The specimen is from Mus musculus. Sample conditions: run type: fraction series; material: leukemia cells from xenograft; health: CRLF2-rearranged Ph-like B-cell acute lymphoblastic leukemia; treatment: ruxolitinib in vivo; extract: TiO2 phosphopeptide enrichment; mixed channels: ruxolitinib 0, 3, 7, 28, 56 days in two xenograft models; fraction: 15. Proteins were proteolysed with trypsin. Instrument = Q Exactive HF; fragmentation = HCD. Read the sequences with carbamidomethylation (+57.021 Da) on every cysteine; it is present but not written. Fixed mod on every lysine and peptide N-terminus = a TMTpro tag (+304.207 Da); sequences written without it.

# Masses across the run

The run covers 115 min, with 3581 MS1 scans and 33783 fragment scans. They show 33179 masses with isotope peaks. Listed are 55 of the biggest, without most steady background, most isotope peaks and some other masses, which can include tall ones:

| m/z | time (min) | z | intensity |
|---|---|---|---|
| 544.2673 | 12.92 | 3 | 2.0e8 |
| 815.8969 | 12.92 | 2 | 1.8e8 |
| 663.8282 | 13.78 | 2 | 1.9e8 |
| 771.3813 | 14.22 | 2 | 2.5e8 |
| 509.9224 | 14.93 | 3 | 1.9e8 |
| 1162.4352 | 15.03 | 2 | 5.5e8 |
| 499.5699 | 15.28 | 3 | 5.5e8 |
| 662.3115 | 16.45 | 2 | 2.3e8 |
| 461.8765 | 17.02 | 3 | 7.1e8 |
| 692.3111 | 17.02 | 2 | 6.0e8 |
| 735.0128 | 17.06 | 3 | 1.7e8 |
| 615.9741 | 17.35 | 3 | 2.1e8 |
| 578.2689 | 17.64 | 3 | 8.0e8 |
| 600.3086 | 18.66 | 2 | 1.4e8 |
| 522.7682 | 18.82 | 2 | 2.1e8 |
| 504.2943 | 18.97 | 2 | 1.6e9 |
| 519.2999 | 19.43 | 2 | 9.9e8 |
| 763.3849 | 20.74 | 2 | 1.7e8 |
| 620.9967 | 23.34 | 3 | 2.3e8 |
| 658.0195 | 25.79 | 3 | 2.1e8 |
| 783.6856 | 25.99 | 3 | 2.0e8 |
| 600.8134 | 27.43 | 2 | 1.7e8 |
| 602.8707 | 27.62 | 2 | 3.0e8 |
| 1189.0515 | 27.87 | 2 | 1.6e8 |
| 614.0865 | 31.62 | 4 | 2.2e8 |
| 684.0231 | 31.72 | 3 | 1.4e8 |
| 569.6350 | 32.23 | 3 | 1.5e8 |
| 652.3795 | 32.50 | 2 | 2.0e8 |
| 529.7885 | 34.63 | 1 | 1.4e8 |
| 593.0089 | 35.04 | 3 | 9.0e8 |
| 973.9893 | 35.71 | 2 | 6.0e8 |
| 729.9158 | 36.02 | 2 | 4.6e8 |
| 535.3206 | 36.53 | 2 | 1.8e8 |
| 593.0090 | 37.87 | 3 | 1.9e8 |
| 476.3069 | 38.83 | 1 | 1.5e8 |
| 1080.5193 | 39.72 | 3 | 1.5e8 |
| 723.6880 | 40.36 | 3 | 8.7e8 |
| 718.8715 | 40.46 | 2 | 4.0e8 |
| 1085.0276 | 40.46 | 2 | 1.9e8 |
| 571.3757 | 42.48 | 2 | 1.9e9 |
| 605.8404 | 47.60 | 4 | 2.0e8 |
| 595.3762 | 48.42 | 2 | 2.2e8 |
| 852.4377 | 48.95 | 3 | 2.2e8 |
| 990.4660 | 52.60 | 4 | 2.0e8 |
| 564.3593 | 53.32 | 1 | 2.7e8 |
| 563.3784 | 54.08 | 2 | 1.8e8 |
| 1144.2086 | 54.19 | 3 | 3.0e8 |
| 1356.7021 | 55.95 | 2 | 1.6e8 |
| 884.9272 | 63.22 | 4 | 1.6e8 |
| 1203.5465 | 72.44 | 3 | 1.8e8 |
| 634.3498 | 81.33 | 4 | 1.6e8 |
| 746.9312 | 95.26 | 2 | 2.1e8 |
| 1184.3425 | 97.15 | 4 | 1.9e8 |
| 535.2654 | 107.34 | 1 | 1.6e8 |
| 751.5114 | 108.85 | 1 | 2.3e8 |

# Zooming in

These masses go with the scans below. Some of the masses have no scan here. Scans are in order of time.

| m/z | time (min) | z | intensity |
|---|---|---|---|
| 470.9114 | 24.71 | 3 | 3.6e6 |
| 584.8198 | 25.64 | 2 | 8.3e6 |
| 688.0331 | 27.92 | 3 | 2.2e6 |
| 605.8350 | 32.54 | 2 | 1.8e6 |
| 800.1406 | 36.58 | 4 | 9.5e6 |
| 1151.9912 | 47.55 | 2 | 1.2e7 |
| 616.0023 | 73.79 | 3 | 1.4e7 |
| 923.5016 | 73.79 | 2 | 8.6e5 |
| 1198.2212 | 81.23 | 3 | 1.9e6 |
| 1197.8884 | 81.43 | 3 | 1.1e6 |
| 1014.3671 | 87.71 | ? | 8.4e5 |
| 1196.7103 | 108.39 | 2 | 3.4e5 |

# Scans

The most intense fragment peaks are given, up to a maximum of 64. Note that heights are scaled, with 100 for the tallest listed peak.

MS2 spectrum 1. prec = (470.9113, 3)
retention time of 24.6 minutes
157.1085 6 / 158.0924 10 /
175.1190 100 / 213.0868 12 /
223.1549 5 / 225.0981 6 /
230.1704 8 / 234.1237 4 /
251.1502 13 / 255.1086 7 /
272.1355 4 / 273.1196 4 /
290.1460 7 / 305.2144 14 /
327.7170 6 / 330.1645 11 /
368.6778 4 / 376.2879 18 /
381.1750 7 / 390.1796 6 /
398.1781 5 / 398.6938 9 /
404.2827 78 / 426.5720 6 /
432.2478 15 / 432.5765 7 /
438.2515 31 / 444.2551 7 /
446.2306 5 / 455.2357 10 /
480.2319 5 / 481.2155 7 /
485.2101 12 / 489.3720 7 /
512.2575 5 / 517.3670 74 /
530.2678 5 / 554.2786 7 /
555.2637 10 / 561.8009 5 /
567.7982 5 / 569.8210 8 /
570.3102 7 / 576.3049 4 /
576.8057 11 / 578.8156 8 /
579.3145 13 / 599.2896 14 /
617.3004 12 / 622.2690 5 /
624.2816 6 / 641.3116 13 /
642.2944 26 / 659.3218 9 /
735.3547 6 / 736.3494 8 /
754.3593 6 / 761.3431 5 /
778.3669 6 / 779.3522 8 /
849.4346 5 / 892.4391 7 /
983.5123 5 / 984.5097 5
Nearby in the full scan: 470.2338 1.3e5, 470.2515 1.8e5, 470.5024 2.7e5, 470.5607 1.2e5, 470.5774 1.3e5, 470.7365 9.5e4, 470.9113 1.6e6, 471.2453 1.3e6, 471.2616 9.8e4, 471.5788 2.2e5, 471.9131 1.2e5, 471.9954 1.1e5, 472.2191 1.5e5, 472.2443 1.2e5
What each peak is: 175.1190 -> y1, 290.1460 -> y2, 404.2827 -> b1, 517.3670 -> b2, 327.7170 -> b3++, 157.1085 -> y1-H2O, 158.0924 -> y1-NH3, 272.1355 -> y2-H2O, 273.1196 -> y2-NH3, 659.3218 -> y6-H3PO4, 330.1645 -> y6-H3PO4++, 398.6938 -> y7-H3PO4++, 455.2357 -> y8-H3PO4++, 569.8210 -> b8-H3PO4++, 376.2879 -> a1, 489.3720 -> a2, 438.2515 -> precursor-H3PO4+++, 223.1549 -> internal LH-CO, 251.1502 -> internal LH, 305.2144 -> tag ion
Candidate peptides:
1. VLHS[Phospho]GSRDR 0.55
2. VLHSGS[Phospho]RDR 0.40
Same sequence; the site is what is uncertain.

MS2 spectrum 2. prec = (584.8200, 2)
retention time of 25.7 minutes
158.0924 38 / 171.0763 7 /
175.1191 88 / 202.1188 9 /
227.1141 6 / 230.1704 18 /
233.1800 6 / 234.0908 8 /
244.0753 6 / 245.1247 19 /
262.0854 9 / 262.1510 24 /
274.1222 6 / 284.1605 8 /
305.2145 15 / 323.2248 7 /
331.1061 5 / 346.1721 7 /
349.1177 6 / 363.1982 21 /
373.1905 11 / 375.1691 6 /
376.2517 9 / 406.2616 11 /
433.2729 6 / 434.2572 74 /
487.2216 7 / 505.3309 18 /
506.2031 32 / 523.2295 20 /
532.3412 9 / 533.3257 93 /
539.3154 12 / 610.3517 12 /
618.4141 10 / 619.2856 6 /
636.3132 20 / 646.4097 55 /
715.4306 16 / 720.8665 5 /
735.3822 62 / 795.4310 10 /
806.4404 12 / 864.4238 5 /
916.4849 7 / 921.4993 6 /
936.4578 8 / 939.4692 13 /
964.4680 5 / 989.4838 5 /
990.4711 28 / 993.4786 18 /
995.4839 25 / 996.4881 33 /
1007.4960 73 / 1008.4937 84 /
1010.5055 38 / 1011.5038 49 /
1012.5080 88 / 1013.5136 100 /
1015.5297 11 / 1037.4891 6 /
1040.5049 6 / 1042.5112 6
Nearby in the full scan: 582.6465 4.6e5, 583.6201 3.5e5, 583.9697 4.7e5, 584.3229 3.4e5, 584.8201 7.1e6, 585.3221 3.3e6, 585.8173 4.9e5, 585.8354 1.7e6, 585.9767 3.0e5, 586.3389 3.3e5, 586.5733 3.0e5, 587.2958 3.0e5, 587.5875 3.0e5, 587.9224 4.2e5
What each peak is: 175.1191 -> y1, 262.1510 -> y2, 363.1982 -> y3, 523.2295 -> y4, 636.3132 -> y5, 735.3822 -> y6, 434.2572 -> b1, 533.3257 -> b2, 646.4097 -> b3, 806.4404 -> b4, 158.0924 -> y1-NH3, 245.1247 -> y2-NH3, 346.1721 -> y3-NH3, 506.2031 -> y4-NH3, 619.2856 -> y5-NH3, 406.2616 -> a1, 505.3309 -> a2, 618.4141 -> a3, 234.0908 -> internal CT-CO, 244.0753 -> internal CT-H2O, 262.0854 -> internal CT, 274.1222 -> internal IC, 331.1061 -> internal CTS-H2O, 349.1177 -> internal CTS, 373.1905 -> internal VIC, 375.1691 -> internal ICT, 305.2145 -> tag ion
Candidate peptides:
1. EVICTSR 0.99

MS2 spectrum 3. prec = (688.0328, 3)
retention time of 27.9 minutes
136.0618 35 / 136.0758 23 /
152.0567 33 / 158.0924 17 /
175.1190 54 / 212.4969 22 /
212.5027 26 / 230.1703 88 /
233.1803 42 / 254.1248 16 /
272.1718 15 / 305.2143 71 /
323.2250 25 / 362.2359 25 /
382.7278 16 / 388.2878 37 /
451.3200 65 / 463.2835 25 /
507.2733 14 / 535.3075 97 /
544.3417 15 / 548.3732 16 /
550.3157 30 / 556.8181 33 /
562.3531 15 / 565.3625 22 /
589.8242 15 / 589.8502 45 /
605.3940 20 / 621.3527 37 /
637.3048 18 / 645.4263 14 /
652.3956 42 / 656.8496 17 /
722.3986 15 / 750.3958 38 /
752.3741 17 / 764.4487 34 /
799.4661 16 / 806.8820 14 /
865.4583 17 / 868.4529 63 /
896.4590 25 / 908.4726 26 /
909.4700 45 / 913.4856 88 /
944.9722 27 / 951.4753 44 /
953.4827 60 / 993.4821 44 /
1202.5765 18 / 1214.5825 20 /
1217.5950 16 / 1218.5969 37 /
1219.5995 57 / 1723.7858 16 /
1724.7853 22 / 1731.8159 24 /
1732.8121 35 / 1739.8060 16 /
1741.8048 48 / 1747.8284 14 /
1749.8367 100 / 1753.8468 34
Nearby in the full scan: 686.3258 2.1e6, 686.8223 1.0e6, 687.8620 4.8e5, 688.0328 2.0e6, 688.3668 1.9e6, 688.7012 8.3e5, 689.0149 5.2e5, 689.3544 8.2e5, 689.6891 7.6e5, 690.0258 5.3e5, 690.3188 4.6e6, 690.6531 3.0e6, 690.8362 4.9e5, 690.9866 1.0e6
What each peak is: 451.3200 -> y1, 565.3625 -> y2, 652.3956 -> y3, 799.4661 -> y4, 535.3075 -> y6++, 656.8496 -> y8++, 362.2359 -> b1, 463.2835 -> b2, 550.3157 -> b3, 621.3527 -> b4, 750.3958 -> b5, 993.4821 -> b7, 722.3986 -> a5, 305.2143 -> tag ion
Candidate peptides:
1. GTSAEQDNRFSNK 0.99

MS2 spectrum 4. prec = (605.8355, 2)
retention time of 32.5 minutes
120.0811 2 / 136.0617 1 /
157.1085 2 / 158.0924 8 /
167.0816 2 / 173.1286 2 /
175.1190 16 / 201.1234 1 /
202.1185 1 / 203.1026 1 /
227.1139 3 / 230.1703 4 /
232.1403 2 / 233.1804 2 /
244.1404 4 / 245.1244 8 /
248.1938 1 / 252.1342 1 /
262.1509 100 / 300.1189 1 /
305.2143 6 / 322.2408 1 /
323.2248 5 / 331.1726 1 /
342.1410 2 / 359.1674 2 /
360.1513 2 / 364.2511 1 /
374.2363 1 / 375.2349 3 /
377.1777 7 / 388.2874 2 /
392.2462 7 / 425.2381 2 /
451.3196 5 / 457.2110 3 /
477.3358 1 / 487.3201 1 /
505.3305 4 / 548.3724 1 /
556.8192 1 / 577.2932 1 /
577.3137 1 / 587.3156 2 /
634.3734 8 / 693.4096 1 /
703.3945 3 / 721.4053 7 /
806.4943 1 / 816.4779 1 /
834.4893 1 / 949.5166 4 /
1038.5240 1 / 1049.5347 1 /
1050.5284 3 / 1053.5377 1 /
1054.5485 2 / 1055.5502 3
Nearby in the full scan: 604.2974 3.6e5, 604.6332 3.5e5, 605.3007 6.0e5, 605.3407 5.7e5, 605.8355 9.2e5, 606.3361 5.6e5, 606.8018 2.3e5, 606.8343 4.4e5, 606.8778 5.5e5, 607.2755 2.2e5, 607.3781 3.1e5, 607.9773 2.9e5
What each peak is: 175.1190 -> y1, 262.1509 -> y2, 377.1777 -> y3, 577.2932 -> y5, 392.2462 -> b1, 505.3305 -> b2, 634.3734 -> b3, 721.4053 -> b4, 834.4893 -> b5, 949.5166 -> b6, 157.1085 -> y1-H2O, 158.0924 -> y1-NH3, 244.1404 -> y2-H2O, 245.1244 -> y2-NH3, 359.1674 -> y3-H2O, 360.1513 -> y3-NH3, 487.3201 -> b2-H2O, 703.3945 -> b4-H2O, 816.4779 -> b5-H2O, 364.2511 -> a1, 477.3358 -> a2, 693.4096 -> a4, 806.4943 -> a5, 173.1286 -> internal SI-CO, 201.1234 -> internal SI, 305.2143 -> tag ion
Candidate peptides:
1. SLESIN[Deamidated]SR 0.99

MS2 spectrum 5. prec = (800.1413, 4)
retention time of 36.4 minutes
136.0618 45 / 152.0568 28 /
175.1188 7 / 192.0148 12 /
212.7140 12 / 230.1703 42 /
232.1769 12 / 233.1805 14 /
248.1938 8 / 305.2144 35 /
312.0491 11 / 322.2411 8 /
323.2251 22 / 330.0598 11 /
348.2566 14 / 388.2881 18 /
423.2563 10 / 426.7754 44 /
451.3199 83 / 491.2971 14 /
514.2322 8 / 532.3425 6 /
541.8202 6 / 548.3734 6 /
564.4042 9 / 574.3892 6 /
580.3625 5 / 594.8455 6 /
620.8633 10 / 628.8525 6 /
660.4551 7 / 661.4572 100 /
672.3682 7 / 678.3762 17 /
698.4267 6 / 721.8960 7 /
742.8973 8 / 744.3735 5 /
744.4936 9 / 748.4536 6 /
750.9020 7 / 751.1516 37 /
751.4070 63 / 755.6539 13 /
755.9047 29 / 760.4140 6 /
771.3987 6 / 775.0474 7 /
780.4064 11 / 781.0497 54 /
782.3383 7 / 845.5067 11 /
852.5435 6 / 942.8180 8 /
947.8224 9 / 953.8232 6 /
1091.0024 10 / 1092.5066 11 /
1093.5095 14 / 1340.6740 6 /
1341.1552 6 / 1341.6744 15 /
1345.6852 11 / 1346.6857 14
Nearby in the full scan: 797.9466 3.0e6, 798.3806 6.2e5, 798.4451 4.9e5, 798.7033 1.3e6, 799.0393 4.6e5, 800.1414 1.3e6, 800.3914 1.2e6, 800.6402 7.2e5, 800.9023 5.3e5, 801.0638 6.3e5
What each peak is: 451.3199 -> y1, 564.4042 -> y2, 661.4572 -> y3, 744.3735 -> y9++, 852.5435 -> b2, 426.7754 -> b2++, 491.2971 -> b3++, 541.8202 -> b4++, 628.8525 -> b6++, 672.3682 -> b7++, 744.4936 -> y4-H3PO4, 594.8455 -> y7-H3PO4++, 771.3987 -> b9-H3PO4++, 305.2144 -> tag ion
Candidate peptides:
1. KDETSSSS[Phospho]EANSRCQT[Phospho]PIK 0.50
2. KDETSSSSEANS[Phospho]RCQT[Phospho]PIK 0.35
3. KDETSSS[Phospho]SEANSRCQT[Phospho]PIK 0.05
Same sequence; the site is what is uncertain.

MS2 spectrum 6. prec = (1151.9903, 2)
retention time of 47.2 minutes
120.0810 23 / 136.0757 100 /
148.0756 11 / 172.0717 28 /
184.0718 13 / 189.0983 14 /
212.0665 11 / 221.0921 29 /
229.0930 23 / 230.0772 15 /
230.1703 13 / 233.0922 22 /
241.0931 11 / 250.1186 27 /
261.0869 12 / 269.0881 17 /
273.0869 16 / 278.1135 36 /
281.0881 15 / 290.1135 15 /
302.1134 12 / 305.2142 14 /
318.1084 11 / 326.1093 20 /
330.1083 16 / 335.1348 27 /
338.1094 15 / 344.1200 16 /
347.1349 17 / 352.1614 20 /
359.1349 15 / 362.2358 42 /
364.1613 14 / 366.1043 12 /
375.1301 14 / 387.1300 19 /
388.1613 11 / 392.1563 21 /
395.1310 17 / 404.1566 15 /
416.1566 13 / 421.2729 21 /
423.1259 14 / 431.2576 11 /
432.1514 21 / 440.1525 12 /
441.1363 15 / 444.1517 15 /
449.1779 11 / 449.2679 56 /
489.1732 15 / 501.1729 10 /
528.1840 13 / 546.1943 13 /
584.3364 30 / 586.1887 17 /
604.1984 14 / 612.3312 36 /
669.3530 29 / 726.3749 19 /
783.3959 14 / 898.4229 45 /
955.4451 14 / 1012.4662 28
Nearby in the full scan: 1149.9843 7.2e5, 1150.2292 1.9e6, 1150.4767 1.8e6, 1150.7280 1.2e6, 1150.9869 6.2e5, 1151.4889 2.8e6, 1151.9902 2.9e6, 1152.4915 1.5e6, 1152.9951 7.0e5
What each peak is: 362.2358 -> b1, 449.2679 -> b2, 612.3312 -> b3, 669.3530 -> b4, 726.3749 -> b5, 783.3959 -> b6, 898.4229 -> b7, 955.4451 -> b8, 1012.4662 -> b9, 172.0717 -> y3-H2O, 335.1348 -> y4-H2O, 431.2576 -> b2-H2O, 421.2729 -> a2, 584.3364 -> a3, 229.0930 -> internal GGN, 230.0772 -> internal GGD, 278.1135 -> internal YGG, 344.1200 -> internal DGGN, 392.1563 -> internal GGYN, 120.0810 -> immonium F, 136.0757 -> immonium Y, 305.2142 -> tag ion
Candidate peptides:
1. GSYGGGDGGYNGFGGDGGNYGGG 0.80

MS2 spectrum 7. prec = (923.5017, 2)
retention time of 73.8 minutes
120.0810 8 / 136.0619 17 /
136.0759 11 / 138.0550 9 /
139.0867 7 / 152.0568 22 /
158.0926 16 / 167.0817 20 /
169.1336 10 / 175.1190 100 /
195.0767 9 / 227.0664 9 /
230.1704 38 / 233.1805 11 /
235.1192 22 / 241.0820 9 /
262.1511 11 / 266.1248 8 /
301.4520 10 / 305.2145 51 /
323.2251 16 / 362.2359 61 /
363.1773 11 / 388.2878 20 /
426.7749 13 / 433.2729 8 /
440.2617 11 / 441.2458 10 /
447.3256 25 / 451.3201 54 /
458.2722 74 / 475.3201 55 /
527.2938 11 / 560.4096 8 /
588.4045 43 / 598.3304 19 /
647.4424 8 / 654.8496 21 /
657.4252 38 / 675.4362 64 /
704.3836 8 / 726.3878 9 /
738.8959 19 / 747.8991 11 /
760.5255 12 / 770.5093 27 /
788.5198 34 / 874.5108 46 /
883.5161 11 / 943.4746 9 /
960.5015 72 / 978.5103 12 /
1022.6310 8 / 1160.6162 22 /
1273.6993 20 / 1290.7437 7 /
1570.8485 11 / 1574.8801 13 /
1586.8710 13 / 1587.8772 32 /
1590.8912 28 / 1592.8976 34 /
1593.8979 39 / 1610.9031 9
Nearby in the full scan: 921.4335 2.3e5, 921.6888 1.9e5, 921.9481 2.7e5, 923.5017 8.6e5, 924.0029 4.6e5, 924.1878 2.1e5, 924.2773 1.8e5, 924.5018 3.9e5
What each peak is: 175.1190 -> y1, 262.1511 -> y2, 458.2722 -> y4, 362.2359 -> b1, 475.3201 -> b2, 588.4045 -> b3, 675.4362 -> b4, 788.5198 -> b5, 1022.6310 -> b7, 158.0926 -> y1-NH3, 440.2617 -> y4-H2O, 441.2458 -> y4-NH3, 527.2938 -> y5-H3PO4, 598.3304 -> y6-H3PO4, 726.3878 -> y7-H3PO4, 960.5015 -> y9-H3PO4, 1160.6162 -> y11-H3PO4, 1273.6993 -> y12-H3PO4, 657.4252 -> b4-H2O, 770.5093 -> b5-H2O, 1290.7437 -> b10-H3PO4, 447.3256 -> a2, 560.4096 -> a3, 647.4424 -> a4, 760.5255 -> a5, 874.5108 -> precursor-H3PO4++, 235.1192 -> internal PH, 266.1248 -> internal HQ, 363.1773 -> internal PHQ, 305.2145 -> tag ion
Candidate peptides:
1. GILSLPHQAS[Phospho]PVSR 0.99

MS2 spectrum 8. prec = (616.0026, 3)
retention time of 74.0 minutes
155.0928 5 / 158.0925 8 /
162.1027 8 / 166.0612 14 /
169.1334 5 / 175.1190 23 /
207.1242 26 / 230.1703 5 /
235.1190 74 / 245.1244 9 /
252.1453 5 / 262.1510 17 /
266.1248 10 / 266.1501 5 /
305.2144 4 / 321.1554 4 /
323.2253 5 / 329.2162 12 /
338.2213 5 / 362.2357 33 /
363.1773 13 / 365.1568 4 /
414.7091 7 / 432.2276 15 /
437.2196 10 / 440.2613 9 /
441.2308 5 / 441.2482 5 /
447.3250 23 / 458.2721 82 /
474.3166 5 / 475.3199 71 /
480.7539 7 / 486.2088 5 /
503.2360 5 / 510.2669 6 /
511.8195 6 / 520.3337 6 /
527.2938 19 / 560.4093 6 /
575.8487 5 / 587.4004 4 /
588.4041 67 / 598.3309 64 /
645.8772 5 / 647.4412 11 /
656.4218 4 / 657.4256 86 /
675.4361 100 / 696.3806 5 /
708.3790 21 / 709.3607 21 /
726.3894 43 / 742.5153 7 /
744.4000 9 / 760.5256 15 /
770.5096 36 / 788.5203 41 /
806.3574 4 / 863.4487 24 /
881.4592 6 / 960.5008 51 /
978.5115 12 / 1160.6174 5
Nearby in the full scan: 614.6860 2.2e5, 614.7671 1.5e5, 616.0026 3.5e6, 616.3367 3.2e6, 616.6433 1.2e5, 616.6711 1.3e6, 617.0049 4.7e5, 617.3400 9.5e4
Same neutral mass as scan 7, in a different charge state and at about the same time. Recurring here: scan 7's b1, b2, b3, b4, b5, y1, y2 and y4.
What each peak is: 175.1190 -> y1, 262.1510 -> y2, 458.2721 -> y4, 362.2357 -> b1, 475.3199 -> b2, 588.4041 -> b3, 675.4361 -> b4, 788.5203 -> b5, 511.8195 -> b7++, 575.8487 -> b8++, 158.0925 -> y1-NH3, 245.1244 -> y2-NH3, 440.2613 -> y4-H2O, 441.2482 -> y4-NH3, 527.2938 -> y5-H3PO4, 598.3309 -> y6-H3PO4, 726.3894 -> y7-H3PO4, 806.3574 -> y7-H2O, 863.4487 -> y8-H3PO4, 432.2276 -> y8-H3PO4++, 960.5008 -> y9-H3PO4, 480.7539 -> y9-H3PO4++, 1160.6174 -> y11-H3PO4, 657.4256 -> b4-H2O, 770.5096 -> b5-H2O, 645.8772 -> b10-H3PO4++, 447.3250 -> a2, 560.4093 -> a3, 647.4412 -> a4, 760.5256 -> a5, 207.1242 -> internal PH-CO, 235.1190 -> internal PH, 266.1248 -> internal HQ, 363.1773 -> internal PHQ, 305.2144 -> tag ion
Candidate peptides:
1. GILSLPHQAS[Phospho]PVSR 0.99

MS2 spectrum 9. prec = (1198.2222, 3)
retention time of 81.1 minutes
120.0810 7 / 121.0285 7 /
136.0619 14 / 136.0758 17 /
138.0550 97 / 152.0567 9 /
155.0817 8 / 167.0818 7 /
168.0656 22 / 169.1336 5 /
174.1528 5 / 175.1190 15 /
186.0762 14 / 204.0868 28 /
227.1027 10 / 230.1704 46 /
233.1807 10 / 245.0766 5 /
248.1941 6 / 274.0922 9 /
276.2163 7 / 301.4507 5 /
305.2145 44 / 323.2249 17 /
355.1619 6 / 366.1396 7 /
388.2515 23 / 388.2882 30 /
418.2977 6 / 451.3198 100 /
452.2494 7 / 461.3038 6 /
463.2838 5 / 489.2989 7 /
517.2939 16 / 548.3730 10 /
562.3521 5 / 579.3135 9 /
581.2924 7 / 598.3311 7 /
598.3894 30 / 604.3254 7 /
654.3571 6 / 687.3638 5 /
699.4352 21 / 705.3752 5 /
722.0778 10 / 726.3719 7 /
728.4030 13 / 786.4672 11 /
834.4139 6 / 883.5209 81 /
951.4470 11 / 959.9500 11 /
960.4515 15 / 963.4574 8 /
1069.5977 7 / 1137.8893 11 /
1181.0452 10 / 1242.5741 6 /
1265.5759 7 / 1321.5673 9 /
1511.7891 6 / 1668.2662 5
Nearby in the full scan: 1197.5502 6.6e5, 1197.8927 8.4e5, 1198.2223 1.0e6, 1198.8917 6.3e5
What each peak is: 451.3198 -> y1, 598.3894 -> y2, 699.4352 -> y3, 786.4672 -> y4, 883.5209 -> y5, 1069.5977 -> y6, 452.2494 -> b1, 581.2924 -> b2, 834.4139 -> y12-NH3++, 517.2939 -> b2-CH4SO, 355.1619 -> internal PEQ, 120.0810 -> immonium F, 305.2145 -> tag ion
Candidate peptides:
1. M[Oxidation]ES[Phospho]TEENEDRLATSSPEQSWPSTFK via the M+2 peak 0.40
2. M[Oxidation]EST[Phospho]EENEDRLATSSPEQSWPSTFK via the M+2 peak 0.25
3. M[Oxidation]ESTEENEDRLATSS[Phospho]PEQSWPSTFK via the M+2 peak 0.10
Same sequence; the site is what is uncertain.

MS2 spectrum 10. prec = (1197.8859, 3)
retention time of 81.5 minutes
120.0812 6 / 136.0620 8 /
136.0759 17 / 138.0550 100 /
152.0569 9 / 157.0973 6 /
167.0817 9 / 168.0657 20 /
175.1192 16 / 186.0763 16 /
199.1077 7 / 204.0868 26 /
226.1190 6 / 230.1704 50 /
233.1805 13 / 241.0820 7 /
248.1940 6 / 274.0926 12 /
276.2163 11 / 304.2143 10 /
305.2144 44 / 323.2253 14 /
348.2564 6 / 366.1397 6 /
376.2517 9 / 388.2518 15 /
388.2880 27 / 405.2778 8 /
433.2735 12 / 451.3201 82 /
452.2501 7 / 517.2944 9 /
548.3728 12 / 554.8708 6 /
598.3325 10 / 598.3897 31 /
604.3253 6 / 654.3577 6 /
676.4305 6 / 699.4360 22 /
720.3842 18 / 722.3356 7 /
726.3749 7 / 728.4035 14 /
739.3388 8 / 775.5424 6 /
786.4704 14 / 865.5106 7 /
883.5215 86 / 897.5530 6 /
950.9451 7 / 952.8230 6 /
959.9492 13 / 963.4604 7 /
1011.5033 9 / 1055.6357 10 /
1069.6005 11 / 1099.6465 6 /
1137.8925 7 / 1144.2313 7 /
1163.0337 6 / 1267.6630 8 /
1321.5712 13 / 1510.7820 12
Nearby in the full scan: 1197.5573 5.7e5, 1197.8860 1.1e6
What each peak is: 451.3201 -> y1, 598.3897 -> y2, 699.4360 -> y3, 786.4704 -> y4, 883.5215 -> y5, 1069.6005 -> y6, 1510.7820 -> y10, 452.2501 -> b1, 865.5106 -> y5-H2O, 1267.6630 -> y8-NH3, 517.2944 -> b2-CH4SO, 120.0812 -> immonium F, 305.2144 -> tag ion
Candidate peptides:
1. M[Oxidation]ES[Phospho]TEEN[Deamidated]EDRLATSSPEQSWPSTFK 0.30
2. M[Oxidation]ES[Phospho]TEENEDRLATSSPEQSWPSTFK via the M+1 peak 0.30
3. M[Oxidation]EST[Phospho]EENEDRLATSSPEQSWPSTFK via the M+1 peak 0.15
4. M[Oxidation]ESTEENEDRLATSS[Phospho]PEQSWPSTFK via the M+1 peak 0.05

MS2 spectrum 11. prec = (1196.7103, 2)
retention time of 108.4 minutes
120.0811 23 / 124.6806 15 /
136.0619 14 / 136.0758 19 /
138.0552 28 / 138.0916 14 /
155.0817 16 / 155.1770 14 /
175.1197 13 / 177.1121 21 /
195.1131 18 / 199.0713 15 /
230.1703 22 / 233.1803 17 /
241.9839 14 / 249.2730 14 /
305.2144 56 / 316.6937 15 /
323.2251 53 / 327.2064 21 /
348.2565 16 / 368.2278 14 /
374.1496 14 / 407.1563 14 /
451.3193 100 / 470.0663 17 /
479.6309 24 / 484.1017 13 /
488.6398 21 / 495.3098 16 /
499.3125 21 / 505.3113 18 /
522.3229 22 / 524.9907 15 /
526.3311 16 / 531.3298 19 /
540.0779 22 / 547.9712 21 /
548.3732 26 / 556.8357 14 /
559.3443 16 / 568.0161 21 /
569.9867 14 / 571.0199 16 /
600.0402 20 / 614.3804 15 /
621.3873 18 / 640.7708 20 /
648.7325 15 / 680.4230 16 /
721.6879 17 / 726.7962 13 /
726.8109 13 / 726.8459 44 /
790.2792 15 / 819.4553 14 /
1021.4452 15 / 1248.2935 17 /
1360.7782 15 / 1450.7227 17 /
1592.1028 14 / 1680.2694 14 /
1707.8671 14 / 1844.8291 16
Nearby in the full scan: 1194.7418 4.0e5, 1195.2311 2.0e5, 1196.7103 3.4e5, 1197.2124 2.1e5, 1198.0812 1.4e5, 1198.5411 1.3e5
What each peak is: nothing assigned
Candidate peptides: unassigned

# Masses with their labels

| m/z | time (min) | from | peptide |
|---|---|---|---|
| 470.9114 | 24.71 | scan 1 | VLHS[Phospho]GSRDR (site uncertain) |
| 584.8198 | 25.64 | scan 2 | EVICTSR |
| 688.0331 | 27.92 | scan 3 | GTSAEQDNRFSNK |
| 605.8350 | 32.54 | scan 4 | SLESIN[Deamidated]SR |
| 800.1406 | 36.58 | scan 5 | KDETSSSS[Phospho]EANSRCQT[Phospho]PIK (site uncertain) |
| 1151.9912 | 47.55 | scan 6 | GSYGGGDGGYNGFGGDGGNYGGG (uncertain) |
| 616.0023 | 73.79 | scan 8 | GILSLPHQAS[Phospho]PVSR |
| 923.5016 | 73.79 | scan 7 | GILSLPHQAS[Phospho]PVSR |
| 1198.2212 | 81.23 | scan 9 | M[Oxidation]ES[Phospho]TEENEDRLATSSPEQSWPSTFK via the M+2 peak (only a guess) |
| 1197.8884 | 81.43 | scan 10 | M[Oxidation]ES[Phospho]TEEN[Deamidated]EDRLATSSPEQSWPSTFK (modification uncertain) |
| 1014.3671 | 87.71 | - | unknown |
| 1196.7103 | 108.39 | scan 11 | unknown |